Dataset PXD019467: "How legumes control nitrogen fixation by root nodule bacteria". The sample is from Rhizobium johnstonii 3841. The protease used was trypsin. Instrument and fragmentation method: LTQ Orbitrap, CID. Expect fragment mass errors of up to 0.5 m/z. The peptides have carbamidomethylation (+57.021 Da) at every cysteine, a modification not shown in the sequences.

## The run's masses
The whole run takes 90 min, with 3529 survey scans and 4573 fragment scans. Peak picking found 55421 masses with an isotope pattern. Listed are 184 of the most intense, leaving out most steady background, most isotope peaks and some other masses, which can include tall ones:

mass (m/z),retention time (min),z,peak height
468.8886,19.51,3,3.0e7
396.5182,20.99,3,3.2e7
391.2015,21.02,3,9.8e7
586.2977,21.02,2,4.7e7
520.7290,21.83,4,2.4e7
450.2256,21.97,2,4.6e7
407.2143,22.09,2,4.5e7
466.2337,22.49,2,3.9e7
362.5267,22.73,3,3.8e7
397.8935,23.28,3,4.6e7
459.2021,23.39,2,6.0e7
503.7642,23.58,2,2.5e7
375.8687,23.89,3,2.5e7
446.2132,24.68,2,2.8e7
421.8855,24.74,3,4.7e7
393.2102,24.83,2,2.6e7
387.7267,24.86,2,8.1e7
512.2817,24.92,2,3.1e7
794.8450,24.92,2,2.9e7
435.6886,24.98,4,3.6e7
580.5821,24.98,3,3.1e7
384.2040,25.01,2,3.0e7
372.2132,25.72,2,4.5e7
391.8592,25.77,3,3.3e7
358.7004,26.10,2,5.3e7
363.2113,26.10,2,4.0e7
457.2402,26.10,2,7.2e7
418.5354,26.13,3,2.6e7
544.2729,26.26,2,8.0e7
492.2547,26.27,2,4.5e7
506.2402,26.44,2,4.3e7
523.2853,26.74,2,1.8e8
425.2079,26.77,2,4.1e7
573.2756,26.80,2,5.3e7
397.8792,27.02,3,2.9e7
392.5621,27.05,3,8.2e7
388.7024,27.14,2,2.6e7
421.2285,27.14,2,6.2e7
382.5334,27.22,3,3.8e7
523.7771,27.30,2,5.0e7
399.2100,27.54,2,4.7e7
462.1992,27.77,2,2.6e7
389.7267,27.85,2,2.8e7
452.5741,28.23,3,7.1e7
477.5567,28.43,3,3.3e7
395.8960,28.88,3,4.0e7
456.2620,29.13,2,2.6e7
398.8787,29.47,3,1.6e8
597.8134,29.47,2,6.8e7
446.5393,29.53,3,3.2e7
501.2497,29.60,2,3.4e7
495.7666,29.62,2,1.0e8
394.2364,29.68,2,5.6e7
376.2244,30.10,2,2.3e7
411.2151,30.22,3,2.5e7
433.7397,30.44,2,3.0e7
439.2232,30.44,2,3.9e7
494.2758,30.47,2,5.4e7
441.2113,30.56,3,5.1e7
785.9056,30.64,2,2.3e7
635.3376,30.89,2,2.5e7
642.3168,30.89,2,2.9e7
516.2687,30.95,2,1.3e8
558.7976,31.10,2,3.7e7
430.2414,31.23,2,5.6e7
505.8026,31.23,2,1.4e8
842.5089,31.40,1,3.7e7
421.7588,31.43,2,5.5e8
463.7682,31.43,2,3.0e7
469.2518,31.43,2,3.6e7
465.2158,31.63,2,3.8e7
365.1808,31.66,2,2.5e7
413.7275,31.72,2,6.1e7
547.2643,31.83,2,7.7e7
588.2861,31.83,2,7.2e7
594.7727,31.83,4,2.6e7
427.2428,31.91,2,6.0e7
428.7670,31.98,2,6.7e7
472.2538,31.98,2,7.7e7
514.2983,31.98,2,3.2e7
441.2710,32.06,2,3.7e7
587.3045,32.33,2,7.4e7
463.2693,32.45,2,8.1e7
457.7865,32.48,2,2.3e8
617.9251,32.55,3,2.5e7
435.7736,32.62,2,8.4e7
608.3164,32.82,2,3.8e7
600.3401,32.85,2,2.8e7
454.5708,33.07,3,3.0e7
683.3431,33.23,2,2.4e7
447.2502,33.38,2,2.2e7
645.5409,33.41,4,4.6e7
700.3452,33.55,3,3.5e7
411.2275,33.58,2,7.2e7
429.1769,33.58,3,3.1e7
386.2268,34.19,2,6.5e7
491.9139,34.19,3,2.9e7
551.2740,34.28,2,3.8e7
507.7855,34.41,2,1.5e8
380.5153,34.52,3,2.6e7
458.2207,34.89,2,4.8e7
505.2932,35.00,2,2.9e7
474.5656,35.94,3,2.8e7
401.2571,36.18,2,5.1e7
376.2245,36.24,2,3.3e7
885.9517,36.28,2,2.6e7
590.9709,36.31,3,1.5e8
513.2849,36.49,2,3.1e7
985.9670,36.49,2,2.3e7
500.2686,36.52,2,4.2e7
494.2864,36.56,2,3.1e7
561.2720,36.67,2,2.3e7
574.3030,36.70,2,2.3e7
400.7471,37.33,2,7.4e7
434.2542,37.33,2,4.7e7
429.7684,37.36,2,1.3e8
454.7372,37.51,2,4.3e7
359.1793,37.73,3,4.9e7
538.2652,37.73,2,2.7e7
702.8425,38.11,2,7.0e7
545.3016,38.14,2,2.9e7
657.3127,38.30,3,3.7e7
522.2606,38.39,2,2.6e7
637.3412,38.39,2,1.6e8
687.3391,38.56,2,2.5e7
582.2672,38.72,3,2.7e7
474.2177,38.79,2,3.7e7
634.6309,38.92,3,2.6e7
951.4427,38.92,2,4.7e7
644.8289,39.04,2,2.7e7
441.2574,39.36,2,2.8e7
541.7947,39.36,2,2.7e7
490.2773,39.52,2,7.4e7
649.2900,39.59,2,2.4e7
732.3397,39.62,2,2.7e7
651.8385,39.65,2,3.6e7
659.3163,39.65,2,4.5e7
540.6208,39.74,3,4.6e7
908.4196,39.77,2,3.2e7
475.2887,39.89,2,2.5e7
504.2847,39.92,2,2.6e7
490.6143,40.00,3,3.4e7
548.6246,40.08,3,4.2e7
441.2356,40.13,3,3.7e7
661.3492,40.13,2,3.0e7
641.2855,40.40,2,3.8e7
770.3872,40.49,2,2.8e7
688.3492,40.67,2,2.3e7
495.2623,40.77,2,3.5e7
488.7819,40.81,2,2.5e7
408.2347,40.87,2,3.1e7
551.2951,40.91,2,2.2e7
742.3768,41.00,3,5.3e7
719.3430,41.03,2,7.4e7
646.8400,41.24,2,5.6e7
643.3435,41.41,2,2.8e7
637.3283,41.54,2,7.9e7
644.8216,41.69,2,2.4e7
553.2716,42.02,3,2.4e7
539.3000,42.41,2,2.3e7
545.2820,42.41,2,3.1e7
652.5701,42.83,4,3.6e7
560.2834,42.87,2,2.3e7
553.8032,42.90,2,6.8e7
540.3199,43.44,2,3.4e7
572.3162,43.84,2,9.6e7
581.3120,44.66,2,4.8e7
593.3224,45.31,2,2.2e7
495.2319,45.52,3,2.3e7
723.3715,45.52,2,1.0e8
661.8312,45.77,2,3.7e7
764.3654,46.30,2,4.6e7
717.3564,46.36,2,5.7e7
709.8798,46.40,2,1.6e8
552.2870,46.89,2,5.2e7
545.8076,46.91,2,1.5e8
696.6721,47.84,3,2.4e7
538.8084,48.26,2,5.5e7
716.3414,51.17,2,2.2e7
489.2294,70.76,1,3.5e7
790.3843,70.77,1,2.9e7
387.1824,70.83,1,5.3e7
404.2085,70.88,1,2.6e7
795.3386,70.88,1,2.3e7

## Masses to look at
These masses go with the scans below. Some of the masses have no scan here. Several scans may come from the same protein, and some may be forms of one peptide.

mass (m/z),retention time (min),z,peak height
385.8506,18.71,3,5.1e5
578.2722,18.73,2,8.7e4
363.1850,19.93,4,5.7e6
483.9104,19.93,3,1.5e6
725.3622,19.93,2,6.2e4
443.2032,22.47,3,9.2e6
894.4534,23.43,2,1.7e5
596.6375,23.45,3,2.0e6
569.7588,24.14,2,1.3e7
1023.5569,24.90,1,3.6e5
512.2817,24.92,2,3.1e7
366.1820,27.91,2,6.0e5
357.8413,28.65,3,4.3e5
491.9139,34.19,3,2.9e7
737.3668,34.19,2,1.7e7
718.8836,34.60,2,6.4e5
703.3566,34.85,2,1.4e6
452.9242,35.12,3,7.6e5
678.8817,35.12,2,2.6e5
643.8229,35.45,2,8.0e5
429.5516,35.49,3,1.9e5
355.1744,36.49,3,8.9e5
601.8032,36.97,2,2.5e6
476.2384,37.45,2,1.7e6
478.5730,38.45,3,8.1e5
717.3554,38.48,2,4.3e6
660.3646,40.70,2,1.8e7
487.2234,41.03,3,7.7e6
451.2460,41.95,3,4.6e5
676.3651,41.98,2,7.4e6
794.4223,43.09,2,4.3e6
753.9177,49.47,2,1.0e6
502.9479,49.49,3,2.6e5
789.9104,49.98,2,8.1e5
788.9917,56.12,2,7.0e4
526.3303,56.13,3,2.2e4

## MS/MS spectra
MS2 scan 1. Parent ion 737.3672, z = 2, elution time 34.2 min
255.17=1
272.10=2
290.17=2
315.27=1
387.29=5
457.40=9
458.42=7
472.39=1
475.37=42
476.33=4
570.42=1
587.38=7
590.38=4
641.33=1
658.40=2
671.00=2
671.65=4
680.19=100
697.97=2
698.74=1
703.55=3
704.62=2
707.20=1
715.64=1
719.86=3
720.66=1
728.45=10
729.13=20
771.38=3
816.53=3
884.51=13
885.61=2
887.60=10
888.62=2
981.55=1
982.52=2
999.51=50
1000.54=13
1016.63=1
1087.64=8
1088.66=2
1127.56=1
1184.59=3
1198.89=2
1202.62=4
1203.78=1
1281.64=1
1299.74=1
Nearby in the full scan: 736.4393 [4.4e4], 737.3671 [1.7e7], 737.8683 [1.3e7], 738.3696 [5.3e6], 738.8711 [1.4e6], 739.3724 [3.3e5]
Likeliest peptide: DRDAEALIDQATR
Probability correct: 99%
Alternatives: none close
Protein: DUF2076 domain-containing protein (RL3516, Q1MDH3)
Fragment ions: b2-NH3 255.17, b2 272.10, b3 387.29, y4-H2O 457.40, y4 475.37, y4 13C 476.33, b5 587.38, y5 590.38, b6 658.40, y12++ 680.19, y6 703.55, y6 13C 704.62, p-H2O++ 728.45, b7 771.38, y7 816.53, b8 884.51, b8 13C 885.61, y8 887.60, y8 13C 888.62, b9-H2O 981.55, b9 999.51, b9 13C 1000.54, y10 1087.64, y10 13C 1088.66, y11-H2O 1184.59, y11 1202.62, y11 13C 1203.78, b12-H2O 1281.64, b12 1299.74

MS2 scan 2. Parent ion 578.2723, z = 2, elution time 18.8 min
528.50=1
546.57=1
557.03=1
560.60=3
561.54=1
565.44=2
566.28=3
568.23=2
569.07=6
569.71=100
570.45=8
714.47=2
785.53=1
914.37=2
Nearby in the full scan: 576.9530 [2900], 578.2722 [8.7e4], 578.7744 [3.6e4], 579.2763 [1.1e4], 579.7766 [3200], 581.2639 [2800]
Likeliest peptide: QLEAGESEHR
Probability correct: 90%
Alternatives: none close
Protein: DUF2076 domain-containing protein (RL3516, Q1MDH3)
Fragment ions: p-H2O++ 569.71, y8 914.37

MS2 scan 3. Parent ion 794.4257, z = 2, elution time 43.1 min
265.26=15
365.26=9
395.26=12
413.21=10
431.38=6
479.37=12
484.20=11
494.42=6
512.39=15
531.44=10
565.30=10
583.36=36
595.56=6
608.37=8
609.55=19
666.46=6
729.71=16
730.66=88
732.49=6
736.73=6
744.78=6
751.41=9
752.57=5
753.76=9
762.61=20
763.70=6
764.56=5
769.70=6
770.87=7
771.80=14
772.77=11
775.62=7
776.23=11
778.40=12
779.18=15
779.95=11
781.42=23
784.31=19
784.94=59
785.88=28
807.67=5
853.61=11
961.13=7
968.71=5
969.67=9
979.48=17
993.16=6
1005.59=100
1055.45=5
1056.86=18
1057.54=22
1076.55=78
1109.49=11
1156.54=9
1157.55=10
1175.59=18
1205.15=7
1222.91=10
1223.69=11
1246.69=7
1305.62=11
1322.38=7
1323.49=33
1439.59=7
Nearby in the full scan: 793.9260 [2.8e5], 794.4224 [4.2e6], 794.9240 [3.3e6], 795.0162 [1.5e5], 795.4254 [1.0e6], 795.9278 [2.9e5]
Likeliest peptide: EVLAVAPEIADAAYR
Probability correct: 99%
Alternatives: none close
Protein: Aldolase (RL1161, Q1MK52)
Fragment ions: b4-H2O 395.26, b4 413.21, b5 512.39, b6-H2O 565.30, b6 583.36, y6 666.46, a8 781.42, p-H2O++ 784.94, y9 1005.59, y10 1076.55, y11-H2O 1157.55, y11 1175.59, y12 1246.69

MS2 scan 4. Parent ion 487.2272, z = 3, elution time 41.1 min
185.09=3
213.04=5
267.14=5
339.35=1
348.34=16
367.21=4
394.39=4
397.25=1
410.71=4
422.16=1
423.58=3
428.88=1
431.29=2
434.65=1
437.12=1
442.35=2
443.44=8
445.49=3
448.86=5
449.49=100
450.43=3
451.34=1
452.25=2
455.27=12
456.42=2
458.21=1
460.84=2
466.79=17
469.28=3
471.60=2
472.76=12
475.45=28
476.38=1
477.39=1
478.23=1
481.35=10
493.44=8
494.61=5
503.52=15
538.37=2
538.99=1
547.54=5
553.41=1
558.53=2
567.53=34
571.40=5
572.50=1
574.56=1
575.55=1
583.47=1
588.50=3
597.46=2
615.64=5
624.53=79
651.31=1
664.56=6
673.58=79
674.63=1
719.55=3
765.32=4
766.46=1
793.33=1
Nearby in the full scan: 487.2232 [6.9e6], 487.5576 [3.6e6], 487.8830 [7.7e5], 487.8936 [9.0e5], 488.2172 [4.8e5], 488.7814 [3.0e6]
Likeliest peptide: LVNGDWCPVWDV
Probability correct: 60%
Alternatives: none of these 40%
Protein: Aldo-keto reductase/oxidase (pRL120107, Q1M4Z6), if the peptide is right
Fragment ions: a2 185.09, b2 213.04, b4-NH3 367.21

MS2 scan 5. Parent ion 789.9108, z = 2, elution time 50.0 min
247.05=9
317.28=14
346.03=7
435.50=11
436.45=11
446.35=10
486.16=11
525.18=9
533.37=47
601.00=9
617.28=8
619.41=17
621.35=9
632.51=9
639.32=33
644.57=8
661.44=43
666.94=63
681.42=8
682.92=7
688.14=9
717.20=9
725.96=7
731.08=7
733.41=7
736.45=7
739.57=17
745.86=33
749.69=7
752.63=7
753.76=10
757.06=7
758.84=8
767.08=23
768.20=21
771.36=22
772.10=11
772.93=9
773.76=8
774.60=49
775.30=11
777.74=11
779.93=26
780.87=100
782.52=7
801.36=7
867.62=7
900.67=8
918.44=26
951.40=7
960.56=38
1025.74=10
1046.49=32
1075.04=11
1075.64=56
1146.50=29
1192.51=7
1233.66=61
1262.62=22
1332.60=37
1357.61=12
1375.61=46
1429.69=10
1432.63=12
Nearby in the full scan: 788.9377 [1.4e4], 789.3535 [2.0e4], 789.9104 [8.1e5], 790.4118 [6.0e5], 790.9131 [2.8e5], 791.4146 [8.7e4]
Likeliest peptide: FVVSADWLQSELGK
Probability correct: 99%
Alternatives: none close
Protein: 3-mercaptopyruvate sulfurtransferase (sseA, Q1MHU0)
Fragment ions: b2 247.05, y3 317.28, b3 346.03, y4 446.35, b5-H2O 486.16, y5 533.37, y11++ 617.28, b6 619.41, y6 661.44, y12++ 666.94, y7 774.60, p-H2O++ 780.87, b8-H2O 900.67, b8 918.44, y8 960.56, b9 1046.49, y9 1075.64, y10 1146.50, y11 1233.66, b11 1262.62, y12 1332.60, b12-H2O 1357.61, b12 1375.61, b13 1432.63

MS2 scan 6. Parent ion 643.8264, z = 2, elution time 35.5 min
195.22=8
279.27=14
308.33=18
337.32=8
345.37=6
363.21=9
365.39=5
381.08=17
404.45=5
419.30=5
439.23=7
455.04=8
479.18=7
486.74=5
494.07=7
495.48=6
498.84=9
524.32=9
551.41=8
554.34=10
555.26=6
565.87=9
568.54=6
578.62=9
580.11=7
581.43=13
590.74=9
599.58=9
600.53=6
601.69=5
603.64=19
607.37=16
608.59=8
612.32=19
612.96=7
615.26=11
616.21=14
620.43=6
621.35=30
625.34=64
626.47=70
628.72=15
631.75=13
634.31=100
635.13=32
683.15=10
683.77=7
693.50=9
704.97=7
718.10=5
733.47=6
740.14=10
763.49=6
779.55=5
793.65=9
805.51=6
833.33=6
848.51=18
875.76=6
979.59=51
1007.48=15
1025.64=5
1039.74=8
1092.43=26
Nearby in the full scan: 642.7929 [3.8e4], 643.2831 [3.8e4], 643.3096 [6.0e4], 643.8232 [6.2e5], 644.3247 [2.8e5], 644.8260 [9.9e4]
Likeliest peptide: GHIMDSVEASLK
Probability correct: 95%
Alternatives: none close
Protein: Aldo/keto reductase (RL0874, Q1MKY4)
Fragment ions: b2 195.22, b3 308.33, b4 439.23, b5 554.34, y7 733.47, y8 848.51, y9 979.59, y10 1092.43

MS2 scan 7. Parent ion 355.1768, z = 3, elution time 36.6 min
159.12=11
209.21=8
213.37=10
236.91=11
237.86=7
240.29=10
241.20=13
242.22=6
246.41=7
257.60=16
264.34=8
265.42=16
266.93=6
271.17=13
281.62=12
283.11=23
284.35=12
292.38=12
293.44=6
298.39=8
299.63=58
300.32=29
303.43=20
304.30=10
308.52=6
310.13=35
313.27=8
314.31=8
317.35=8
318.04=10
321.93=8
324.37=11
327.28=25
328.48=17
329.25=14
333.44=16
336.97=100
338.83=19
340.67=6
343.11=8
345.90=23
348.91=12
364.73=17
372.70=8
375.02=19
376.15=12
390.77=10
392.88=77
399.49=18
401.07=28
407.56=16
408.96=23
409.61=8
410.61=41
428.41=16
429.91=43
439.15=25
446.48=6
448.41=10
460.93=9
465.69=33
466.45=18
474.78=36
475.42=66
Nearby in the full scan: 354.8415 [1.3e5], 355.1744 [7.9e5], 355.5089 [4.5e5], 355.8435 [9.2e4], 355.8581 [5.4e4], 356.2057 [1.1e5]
Likeliest peptide: unidentified

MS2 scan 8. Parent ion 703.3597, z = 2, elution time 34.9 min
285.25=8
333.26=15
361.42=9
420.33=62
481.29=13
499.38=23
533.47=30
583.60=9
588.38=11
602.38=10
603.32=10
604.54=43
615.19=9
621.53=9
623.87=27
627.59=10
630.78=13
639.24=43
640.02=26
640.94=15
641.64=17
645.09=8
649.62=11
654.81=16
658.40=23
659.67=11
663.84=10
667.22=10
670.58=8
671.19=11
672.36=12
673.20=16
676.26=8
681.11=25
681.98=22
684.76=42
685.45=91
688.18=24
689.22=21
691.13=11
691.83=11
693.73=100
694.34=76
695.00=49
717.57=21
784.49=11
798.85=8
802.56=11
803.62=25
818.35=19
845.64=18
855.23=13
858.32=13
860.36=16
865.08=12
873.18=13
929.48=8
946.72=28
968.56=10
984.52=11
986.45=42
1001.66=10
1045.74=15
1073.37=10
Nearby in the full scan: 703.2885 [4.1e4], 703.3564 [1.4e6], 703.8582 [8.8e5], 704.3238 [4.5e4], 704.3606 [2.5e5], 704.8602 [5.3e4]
Likeliest peptide: ACEVQTLALSTGR
Probability correct: 99%
Alternatives: none close
Protein: Aldolase (RL1161, Q1MK52)
Fragment ions: y3 or a3 333.26, b3 361.42, y4 420.33, y5 533.47, b5 588.38, y6 604.54, b6-NH3 672.36, p-H2O++ 694.34, y7 717.57, b7-H2O 784.49, b7 802.56, y9 946.72, b9-H2O 968.56, b9 986.45, y10 1045.74

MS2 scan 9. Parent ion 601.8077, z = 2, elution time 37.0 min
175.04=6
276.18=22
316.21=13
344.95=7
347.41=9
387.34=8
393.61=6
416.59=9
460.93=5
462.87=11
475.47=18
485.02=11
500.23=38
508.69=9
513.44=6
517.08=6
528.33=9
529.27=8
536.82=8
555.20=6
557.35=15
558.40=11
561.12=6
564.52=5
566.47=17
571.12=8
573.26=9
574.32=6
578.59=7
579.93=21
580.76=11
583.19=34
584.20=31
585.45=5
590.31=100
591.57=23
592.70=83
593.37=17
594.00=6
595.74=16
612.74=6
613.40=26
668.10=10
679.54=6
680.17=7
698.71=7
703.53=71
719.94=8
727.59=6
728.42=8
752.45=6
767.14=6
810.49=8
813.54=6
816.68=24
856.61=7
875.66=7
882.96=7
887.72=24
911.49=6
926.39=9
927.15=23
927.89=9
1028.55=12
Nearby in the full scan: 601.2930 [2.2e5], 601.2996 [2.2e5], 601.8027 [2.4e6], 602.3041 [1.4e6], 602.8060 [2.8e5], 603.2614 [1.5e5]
Compared with scan 1, the neutral mass is about 271.12 Da lighter. Shared peaks include scan 1's y4, y5, y6, y7 and y8. Shifted by that mass: that scan's b5 to 316.21 (b3 here), b6 to 387.34 (b4 here), b7 to 500.23 (b5 here), b8 to 613.40 (b6 here), b9 to 728.42 (b7 here).
Likeliest peptide: DAEALIDQATR
Probability correct: 99%
Alternatives: none close
Protein: DUF2076 domain-containing protein (RL3516, Q1MDH3)
Fragment ions: y1 175.04, y2 276.18, b3 316.21, y3 347.41, b4 387.34, y4 475.47, b5 500.23, y5-NH3 573.26, y5 590.31, p-H2O++ 592.70, b6 613.40, y6 703.53, b7 728.42, y7 816.68, b8 856.61, y8 887.72, b10 1028.55

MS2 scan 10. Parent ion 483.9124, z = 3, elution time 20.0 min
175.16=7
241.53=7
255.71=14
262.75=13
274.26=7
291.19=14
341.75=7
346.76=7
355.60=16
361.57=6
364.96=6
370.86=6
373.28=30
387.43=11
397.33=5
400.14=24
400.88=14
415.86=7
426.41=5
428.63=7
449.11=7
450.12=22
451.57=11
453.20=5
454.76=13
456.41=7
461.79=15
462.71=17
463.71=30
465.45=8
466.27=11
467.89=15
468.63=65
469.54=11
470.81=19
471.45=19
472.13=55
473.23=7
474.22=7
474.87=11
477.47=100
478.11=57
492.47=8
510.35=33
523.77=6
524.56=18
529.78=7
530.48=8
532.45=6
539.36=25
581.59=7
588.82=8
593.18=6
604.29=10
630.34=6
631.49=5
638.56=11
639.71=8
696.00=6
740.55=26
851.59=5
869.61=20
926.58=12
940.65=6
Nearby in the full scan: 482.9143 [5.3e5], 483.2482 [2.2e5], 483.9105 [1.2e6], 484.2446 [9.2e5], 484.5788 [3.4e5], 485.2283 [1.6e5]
Likeliest peptide: RTDHAETDHLVR
Probability correct: 99%
Alternatives: none close
Protein: Triosephosphate isomerase (tpiA, Q1MGC2)
Fragment ions: y1 175.16, b4++ 255.71, y4++ 262.75, y2 274.26, b6-H2O++ 346.76, b9+++ or b6++ 355.60, y6++ 370.86, b3 373.28, y3 387.43, b7-H2O++ 397.33, b8++ 463.71, y8++ 470.81, p-H2O+++ 478.11, b4 510.35, y4 524.56, b9++ 532.45, y9++ 539.36, b11++ or y11-H2O++ 638.56, y6 740.55, y7-H2O 851.59, y7 869.61, b8 926.58, y8 940.65

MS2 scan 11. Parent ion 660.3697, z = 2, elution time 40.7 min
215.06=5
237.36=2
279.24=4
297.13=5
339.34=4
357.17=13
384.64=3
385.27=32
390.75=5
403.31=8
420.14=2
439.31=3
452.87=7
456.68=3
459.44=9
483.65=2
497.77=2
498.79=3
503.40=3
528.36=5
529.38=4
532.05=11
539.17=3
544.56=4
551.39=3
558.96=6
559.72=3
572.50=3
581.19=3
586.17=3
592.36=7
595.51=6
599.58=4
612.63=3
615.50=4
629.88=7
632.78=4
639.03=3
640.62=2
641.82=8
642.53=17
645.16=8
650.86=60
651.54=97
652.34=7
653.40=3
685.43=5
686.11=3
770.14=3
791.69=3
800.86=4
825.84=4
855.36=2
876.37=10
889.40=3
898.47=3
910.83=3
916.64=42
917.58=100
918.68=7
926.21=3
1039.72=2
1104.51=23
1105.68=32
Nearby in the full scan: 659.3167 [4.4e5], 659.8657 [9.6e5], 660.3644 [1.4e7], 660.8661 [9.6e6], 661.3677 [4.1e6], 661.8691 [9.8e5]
Likeliest peptide: unassigned

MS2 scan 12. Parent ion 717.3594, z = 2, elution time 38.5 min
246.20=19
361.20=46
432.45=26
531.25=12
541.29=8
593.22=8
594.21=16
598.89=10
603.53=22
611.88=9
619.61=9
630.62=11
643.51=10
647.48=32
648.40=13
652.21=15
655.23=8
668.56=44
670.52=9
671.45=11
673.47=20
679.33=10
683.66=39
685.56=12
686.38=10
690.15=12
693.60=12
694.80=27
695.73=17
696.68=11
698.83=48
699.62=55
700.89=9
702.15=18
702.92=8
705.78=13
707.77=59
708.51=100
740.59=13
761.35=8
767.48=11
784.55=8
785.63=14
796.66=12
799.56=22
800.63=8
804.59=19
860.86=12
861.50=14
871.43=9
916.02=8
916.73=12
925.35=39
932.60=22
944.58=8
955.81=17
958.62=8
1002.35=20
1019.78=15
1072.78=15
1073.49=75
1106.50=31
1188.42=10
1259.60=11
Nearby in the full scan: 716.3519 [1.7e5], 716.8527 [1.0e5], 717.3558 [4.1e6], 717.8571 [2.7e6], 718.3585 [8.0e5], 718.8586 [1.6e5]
Likeliest peptide: DIVSSGAMQIADAR
Probability correct: 99%
Alternatives: none close
Protein: 3-mercaptopyruvate sulfurtransferase (sseA, Q1MHU0)
Fragment ions: y2 246.20, y3 361.20, y4 432.45, a6 531.25, b6-H2O 541.29, y12++ 603.53, y6 673.47, p-H2O++ 708.51, b8 761.35, y7 804.59, b9-H2O 871.43, y9 932.60, y10 1019.78, b11 1073.49, y11 1106.50, b13 1259.60

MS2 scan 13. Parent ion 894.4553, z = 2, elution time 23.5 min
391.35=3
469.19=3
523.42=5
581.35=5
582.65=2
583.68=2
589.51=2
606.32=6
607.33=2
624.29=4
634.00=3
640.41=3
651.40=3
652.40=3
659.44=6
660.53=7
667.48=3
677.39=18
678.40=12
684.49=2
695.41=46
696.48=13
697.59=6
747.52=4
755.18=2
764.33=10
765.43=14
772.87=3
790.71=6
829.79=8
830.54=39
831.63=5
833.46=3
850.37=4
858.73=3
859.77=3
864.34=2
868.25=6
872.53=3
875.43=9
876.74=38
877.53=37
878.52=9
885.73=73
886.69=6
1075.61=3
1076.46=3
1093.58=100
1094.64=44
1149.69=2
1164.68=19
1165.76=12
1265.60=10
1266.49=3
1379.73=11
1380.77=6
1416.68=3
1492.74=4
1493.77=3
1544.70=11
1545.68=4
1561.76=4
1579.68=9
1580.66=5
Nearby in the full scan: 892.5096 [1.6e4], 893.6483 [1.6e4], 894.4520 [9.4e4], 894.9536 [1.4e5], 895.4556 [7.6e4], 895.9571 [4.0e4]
Likeliest peptide: AHSLNTAPTPTGGPNQPK
Probability correct: 99%
Alternatives: none close
Protein: Aldolase (RL1161, Q1MK52)
Fragment ions: b4-H2O 391.35, y4-NH3 469.19, b5 523.42, b6-H2O 606.32, b6 624.29, y6 640.41, a7 667.48, b7-H2O 677.39, b7 695.41, b7 13C 696.48, a8 764.33, b9-H2O 875.43, p-H2O++ 885.73, y11-H2O 1075.61, y11 1093.58, y11 13C 1094.64, y12 1164.68, y12 13C 1165.76, y13 1265.60, y13 13C 1266.49, y14 1379.73, y14 13C 1380.77, b15 1416.68, y15 1492.74, y15 13C 1493.77, b16 1544.70, b16 13C 1545.68, y16-H2O 1561.76, y16 1579.68, y16 13C 1580.66

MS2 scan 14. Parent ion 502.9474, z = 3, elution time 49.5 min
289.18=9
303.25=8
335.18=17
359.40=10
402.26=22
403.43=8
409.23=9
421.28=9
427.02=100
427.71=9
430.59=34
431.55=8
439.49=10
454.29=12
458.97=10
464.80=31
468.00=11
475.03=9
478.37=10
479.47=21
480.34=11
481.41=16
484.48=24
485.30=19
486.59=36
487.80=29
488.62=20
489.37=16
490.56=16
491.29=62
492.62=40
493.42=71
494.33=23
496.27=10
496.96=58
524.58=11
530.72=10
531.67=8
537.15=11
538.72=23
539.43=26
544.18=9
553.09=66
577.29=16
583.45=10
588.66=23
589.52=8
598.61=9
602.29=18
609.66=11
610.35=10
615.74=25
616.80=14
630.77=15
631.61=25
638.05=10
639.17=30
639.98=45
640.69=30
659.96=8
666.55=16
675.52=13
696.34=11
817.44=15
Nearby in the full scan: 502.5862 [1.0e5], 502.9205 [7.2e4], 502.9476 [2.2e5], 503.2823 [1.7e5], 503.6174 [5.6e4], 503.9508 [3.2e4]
Likeliest peptide: IVVYDGIGLFASPR
Probability correct: 90%
Alternatives: none close
Protein: 3-mercaptopyruvate sulfurtransferase (sseA, Q1MHU0)
Fragment ions: b8++ 409.23, y8++ 430.59, p-H2O+++ 496.96, b10++ 539.43, y5 577.29, y11++ 598.61, b8 817.44

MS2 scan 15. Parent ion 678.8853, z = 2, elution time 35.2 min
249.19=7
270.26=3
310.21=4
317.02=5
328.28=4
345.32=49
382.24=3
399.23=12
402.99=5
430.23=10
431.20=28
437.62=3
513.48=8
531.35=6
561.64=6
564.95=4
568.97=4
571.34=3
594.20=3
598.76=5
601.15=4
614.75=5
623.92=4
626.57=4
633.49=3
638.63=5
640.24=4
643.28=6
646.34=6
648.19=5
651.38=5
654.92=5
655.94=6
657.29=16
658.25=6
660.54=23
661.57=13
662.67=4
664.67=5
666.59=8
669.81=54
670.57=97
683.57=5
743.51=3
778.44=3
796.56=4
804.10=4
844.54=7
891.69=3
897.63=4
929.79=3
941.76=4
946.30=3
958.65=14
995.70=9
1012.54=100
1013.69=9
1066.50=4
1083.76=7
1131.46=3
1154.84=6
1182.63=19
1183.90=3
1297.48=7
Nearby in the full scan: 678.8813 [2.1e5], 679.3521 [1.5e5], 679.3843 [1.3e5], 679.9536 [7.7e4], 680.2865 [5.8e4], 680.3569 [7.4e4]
Likeliest peptide: RLENLGLTDAVR
Probability correct: 99%
Alternatives: none close
Protein: Exodeoxyribonuclease III (xthA, Q1MHN3)
Fragment ions: b2 270.26, y3-NH3 328.28, y3 345.32, b3-NH3 382.24, b3 399.23, b4 513.48, b5 626.57, y6-NH3 657.29, y6-NH3 13C 658.25, p-H2O++ 669.81, b6 683.57, b7-H2O 778.44, b7 796.56, y8 844.54, b8 897.63, y9 958.65, b9-NH3 995.70, b9 1012.54, b9 13C 1013.69, b10 1083.76, b11 1182.63

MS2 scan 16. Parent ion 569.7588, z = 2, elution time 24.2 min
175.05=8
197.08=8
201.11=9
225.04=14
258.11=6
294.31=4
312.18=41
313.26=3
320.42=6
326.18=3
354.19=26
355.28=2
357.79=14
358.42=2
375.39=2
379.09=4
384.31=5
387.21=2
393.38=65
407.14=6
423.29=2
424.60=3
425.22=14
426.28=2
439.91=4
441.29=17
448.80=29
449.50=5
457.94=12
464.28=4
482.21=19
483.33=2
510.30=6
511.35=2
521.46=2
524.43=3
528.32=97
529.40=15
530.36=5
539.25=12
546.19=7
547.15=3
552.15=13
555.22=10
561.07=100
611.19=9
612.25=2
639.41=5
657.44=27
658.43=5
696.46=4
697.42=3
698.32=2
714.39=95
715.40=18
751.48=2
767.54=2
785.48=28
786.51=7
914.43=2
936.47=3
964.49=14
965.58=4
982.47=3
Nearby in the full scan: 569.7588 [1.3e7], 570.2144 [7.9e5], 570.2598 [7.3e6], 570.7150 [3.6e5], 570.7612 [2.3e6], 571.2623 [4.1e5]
Likeliest peptide: [Gln->pyro-Glu]-QLEAGESEHR
Probability correct: 99%
Alternatives: none close
Protein: DUF2076 domain-containing protein (RL3516, Q1MDH3)
Fragment ions: y1 175.05, a2 197.08, b2 225.04, y2 312.18, a3 326.18, b3 354.19, b3 13C 355.28, y6++ 357.79, y7++ 393.38, b4-H2O 407.14, y3-H2O 423.29, b4 425.22, b4 13C 426.28, y3 441.29, y8-H2O++ 448.80, y8++ 457.94, b5-H2O 464.28, b5 482.21, b5 13C 483.33, y4-H2O 510.30, y4 528.32, y4 13C 529.40, p-H2O++ 561.07, b6 611.19, b6 13C 612.25, y5 657.44, y5 13C 658.43, b7 698.32, y6 714.39, y6 13C 715.40, y7 785.48, y7 13C 786.51, y8 914.43, a9 936.47, b9 964.49, b9 13C 965.58

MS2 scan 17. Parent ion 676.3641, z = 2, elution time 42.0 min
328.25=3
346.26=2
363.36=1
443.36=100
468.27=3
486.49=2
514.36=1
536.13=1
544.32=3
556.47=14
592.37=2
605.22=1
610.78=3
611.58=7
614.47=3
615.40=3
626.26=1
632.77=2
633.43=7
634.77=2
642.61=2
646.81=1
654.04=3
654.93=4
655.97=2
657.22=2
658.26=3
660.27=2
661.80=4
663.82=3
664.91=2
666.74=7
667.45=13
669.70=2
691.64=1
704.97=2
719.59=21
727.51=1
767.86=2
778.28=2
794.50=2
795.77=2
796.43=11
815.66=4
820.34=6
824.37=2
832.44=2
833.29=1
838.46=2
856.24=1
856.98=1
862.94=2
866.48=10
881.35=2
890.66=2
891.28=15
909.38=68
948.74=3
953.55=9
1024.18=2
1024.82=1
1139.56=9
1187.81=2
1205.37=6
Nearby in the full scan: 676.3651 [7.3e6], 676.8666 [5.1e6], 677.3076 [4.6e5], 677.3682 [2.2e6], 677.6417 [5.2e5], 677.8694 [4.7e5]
Likeliest peptide: VLDASFYLPAQK
Probability correct: 99%
Alternatives: none close
Protein: 3-mercaptopyruvate sulfurtransferase (sseA, Q1MHU0)
Fragment ions: y4 443.36, b5-H2O 468.27, y5 556.47, b6-H2O 615.40, b6 633.43, p-H2O++ 667.45, y6 719.59, b7-H2O 778.28, b7 796.43, y7 866.48, b8-H2O 891.28, b8 909.38, y8 953.55, y10 1139.56

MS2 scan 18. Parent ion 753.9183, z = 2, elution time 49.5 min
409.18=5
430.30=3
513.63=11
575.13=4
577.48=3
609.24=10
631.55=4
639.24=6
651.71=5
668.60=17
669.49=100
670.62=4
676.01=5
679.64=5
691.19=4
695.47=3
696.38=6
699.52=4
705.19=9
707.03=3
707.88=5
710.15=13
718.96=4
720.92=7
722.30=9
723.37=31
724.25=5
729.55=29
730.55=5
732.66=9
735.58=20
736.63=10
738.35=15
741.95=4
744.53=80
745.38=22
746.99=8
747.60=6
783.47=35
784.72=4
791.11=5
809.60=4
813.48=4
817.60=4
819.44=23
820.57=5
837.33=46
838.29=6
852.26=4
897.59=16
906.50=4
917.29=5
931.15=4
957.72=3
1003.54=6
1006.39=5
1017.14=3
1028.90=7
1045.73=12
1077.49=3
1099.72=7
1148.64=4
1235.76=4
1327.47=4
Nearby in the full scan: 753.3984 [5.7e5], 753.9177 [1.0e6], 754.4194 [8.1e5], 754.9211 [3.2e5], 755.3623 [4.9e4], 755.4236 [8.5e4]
Likeliest peptide: IVVYDGIGLFASPR
Probability correct: 95%
Alternatives: none close
Protein: 3-mercaptopyruvate sulfurtransferase (sseA, Q1MHU0)
Fragment ions: y4 430.30, y5 577.48, y7-H2O 729.55, y7-H2O 13C 730.55, p-H2O++ 744.53, b8 817.60, b10 1077.49, b11 1148.64, b12 1235.76

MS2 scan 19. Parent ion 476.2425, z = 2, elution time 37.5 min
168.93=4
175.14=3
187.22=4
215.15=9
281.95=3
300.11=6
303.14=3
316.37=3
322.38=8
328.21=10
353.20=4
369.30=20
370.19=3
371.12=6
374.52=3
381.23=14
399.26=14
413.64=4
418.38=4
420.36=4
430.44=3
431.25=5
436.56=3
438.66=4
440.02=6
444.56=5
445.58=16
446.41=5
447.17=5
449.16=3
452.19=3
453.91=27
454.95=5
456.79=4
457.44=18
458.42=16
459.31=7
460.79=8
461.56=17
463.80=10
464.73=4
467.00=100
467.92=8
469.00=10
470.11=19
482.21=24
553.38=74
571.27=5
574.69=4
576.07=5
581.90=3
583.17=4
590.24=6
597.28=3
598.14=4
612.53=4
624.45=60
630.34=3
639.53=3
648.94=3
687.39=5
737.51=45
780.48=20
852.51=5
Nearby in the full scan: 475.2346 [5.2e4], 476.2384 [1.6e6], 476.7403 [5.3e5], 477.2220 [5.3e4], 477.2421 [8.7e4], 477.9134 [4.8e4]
Likeliest peptide: VDLAACFR
Probability correct: 99%
Alternatives: none close
Protein: Aldolase (RL1161, Q1MK52)
Fragment ions: y1 175.14, a2 187.22, b2 215.15, y2 322.38, b3 328.21, y6++ 369.30, b4-H2O 381.23, b4 399.26, b5-H2O 452.19, p-H2O++ 467.00, b5 470.11, y3 482.21, y4 553.38, y5 624.45, b6 630.34, y6 737.51, y7 852.51

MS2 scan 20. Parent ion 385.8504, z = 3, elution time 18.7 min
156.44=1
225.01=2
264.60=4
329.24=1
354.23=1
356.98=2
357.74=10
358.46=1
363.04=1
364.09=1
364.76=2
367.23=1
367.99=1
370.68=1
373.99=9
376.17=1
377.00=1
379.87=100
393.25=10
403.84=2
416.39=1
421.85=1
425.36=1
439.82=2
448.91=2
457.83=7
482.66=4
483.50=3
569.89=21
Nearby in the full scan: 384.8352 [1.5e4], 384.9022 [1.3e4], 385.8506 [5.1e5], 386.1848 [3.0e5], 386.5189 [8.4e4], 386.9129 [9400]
Compared with scan 16, the neutral mass is about 17.03 Da heavier. Recurring here: scan 16's y6++, y7++ and y8++.
Likeliest peptide: QLEAGESEHR
Probability correct: 99%
Alternatives: none close
Protein: DUF2076 domain-containing protein (RL3516, Q1MDH3)
Fragment ions: y4++ 264.60, y6++ 357.74, p-H2O+++ 379.87, y7++ 393.25, y8++ 457.83

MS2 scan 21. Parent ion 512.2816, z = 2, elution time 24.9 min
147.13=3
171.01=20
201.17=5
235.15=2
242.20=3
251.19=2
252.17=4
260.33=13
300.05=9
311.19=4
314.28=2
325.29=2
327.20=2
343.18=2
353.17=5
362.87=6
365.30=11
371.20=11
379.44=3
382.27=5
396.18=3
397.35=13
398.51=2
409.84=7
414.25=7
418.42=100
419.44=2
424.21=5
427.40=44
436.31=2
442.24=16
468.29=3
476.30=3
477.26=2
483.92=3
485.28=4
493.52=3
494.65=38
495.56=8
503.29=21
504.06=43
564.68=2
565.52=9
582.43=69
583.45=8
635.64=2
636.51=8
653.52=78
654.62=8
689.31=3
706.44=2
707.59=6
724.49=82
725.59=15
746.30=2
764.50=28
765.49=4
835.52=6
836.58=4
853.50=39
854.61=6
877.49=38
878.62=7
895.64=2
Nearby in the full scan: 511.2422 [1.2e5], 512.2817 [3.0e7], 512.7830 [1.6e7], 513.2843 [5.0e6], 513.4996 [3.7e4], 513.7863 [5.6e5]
Likeliest peptide: GLEAAANHIK
Probability correct: 99%
Alternatives: none close
Protein: DUF2076 domain-containing protein (RL3516, Q1MDH3)
Fragment ions: y1 147.13, b2 171.01, y2-H2O 242.20, y2 260.33, b3 300.05, a4 343.18, b4-H2O 353.17, y7++ 362.87, b4 371.20, y3 397.35, y3 13C 398.51, a5 414.25, b5-H2O 424.21, y8++ 427.40, b5 442.24, y9++ 483.92, a6 485.28, p-H2O++ 503.29, y5-NH3 565.52, y5 582.43, y5 13C 583.45, y6 653.52, y6 13C 654.62, y7 724.49, y7 13C 725.59, b8-H2O 746.30, b8 764.50, b8 13C 765.49, y8-H2O 835.52, y8 853.50, y8 13C 854.61, b9 877.49, b9 13C 878.62

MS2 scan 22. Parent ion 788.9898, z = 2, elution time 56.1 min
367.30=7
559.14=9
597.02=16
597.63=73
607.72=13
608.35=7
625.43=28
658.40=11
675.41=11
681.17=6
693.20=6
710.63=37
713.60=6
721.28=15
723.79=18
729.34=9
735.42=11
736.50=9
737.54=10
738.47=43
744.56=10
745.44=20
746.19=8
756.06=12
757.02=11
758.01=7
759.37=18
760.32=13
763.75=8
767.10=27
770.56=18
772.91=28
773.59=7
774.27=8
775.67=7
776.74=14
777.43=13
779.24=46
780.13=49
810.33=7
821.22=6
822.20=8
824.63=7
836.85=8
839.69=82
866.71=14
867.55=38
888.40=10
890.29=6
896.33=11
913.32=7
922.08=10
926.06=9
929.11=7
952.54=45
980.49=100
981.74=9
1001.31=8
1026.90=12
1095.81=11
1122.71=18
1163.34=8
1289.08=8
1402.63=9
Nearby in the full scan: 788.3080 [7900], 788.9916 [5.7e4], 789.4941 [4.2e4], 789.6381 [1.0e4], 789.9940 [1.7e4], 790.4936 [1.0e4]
Likeliest peptide: AAQLAGLIEIPVIIR
Probability correct: 90%
Alternatives: none close
Protein: Chromosome partitioning protein (parB, Q1MA22)
Fragment ions: b4-NH3 367.30, y5 or y11++ 597.63, b7-NH3 608.35, b7 625.43, y6 710.63, b8 738.47, p-H2O++ 780.13, y7 839.69, b9 867.55, y8 952.54, b10 980.49, y10 1122.71

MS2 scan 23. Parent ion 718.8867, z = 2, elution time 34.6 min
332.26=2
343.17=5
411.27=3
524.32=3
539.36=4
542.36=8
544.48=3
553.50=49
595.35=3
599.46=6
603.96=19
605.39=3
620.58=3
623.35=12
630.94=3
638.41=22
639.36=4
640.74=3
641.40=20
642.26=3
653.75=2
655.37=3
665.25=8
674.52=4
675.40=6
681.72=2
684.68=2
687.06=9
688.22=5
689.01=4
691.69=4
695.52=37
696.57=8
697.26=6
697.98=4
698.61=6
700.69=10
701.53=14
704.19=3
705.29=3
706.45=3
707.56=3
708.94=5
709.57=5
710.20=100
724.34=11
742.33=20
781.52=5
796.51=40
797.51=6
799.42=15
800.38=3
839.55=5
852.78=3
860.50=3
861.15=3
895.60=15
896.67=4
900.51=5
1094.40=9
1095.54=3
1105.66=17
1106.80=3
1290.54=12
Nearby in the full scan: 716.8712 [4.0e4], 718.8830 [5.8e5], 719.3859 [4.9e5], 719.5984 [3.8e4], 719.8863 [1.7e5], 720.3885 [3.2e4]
Likeliest peptide: DDTPIVTGPPTPVK
Probability correct: 99%
Alternatives: none close
Protein: 3-mercaptopyruvate sulfurtransferase (sseA, Q1MHU0)
Fragment ions: b3 332.26, y3 343.17, b4-H2O 411.27, b5 542.36, y11++ 553.50, y12++ 603.96, b6-H2O 623.35, y6 638.41, y6 13C 639.36, b6 641.40, b6 13C 642.26, y7 695.52, y7 13C 696.57, p-H2O++ 710.20, b7-H2O 724.34, b7 742.33, b8-H2O 781.52, y8 796.51, y8 13C 797.51, b8 799.42, b8 13C 800.38, y9 895.60, y9 13C 896.67, b11 1094.40, b11 13C 1095.54, y11 1105.66, y11 13C 1106.80, b13 1290.54

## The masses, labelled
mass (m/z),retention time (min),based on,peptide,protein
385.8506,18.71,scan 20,QLEAGESEHR,DUF2076 domain-containing protein (Q1MDH3)
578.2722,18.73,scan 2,QLEAGESEHR,DUF2076 domain-containing protein (Q1MDH3)
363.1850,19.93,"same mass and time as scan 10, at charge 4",RTDHAETDHLVR,tpiA
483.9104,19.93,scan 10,RTDHAETDHLVR,tpiA
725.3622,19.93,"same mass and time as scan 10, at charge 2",RTDHAETDHLVR,tpiA
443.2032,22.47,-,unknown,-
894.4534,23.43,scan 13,AHSLNTAPTPTGGPNQPK,Aldolase (Q1MK52)
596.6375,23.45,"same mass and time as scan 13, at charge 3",AHSLNTAPTPTGGPNQPK,Aldolase (Q1MK52)
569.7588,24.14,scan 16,[Gln->pyro-Glu]-QLEAGESEHR,DUF2076 domain-containing protein (Q1MDH3)
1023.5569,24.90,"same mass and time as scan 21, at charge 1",GLEAAANHIK,DUF2076 domain-containing protein (Q1MDH3)
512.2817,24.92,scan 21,GLEAAANHIK,DUF2076 domain-containing protein (Q1MDH3)
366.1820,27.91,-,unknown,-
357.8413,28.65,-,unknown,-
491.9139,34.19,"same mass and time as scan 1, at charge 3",DRDAEALIDQATR,DUF2076 domain-containing protein (Q1MDH3)
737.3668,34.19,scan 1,DRDAEALIDQATR,DUF2076 domain-containing protein (Q1MDH3)
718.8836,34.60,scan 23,DDTPIVTGPPTPVK,sseA
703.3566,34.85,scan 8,ACEVQTLALSTGR,Aldolase (Q1MK52)
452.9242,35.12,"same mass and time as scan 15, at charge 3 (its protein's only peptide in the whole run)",RLENLGLTDAVR,xthA (rests on one peptide)
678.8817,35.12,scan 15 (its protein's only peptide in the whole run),RLENLGLTDAVR,xthA (rests on one peptide)
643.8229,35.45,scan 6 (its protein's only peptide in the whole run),GHIMDSVEASLK,Aldo/keto reductase (Q1MKY4) (rests on one peptide)
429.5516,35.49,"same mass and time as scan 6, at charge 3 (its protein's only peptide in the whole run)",GHIMDSVEASLK,Aldo/keto reductase (Q1MKY4) (rests on one peptide)
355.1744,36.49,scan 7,unknown,-
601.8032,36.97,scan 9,DAEALIDQATR,DUF2076 domain-containing protein (Q1MDH3)
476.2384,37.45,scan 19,VDLAACFR,Aldolase (Q1MK52)
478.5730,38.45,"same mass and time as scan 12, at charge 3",DIVSSGAMQIADAR,sseA
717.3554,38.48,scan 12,DIVSSGAMQIADAR,sseA
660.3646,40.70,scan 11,unknown,-
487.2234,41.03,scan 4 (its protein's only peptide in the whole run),LVNGDWCPVWDV (uncertain),"Aldo-keto reductase/oxidase (Q1M4Z6), if the peptide is right (rests on one peptide)"
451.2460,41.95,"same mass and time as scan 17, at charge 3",VLDASFYLPAQK,sseA
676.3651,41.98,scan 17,VLDASFYLPAQK,sseA
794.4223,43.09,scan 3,EVLAVAPEIADAAYR,Aldolase (Q1MK52)
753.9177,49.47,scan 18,IVVYDGIGLFASPR,sseA
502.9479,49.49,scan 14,IVVYDGIGLFASPR,sseA
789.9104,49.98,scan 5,FVVSADWLQSELGK,sseA
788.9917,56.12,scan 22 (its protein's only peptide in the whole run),AAQLAGLIEIPVIIR,parB (rests on one peptide)
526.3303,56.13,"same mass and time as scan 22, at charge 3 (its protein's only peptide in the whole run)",AAQLAGLIEIPVIIR,parB (rests on one peptide)

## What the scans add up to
- Scans 1, 2, 9, 16, 20 and 21: 4 peptides of DUF2076 domain-containing protein (RL3516, Q1MDH3). These scans cover residues 25-37, 56-65 and 73-82 of its 257 residues.
- Scans 3, 8, 13 and 19: 4 peptides of Aldolase (RL1161, Q1MK52). These scans cover residues 2-19, 30-37 and 206-233 of its 263 residues.
- Scans 5, 12, 14, 17, 18 and 23: 5 peptides of 3-mercaptopyruvate sulfurtransferase (sseA, Q1MHU0). These scans cover residues 8-21, 26-37, 92-105, 164-177 and 275-288 of its 289 residues.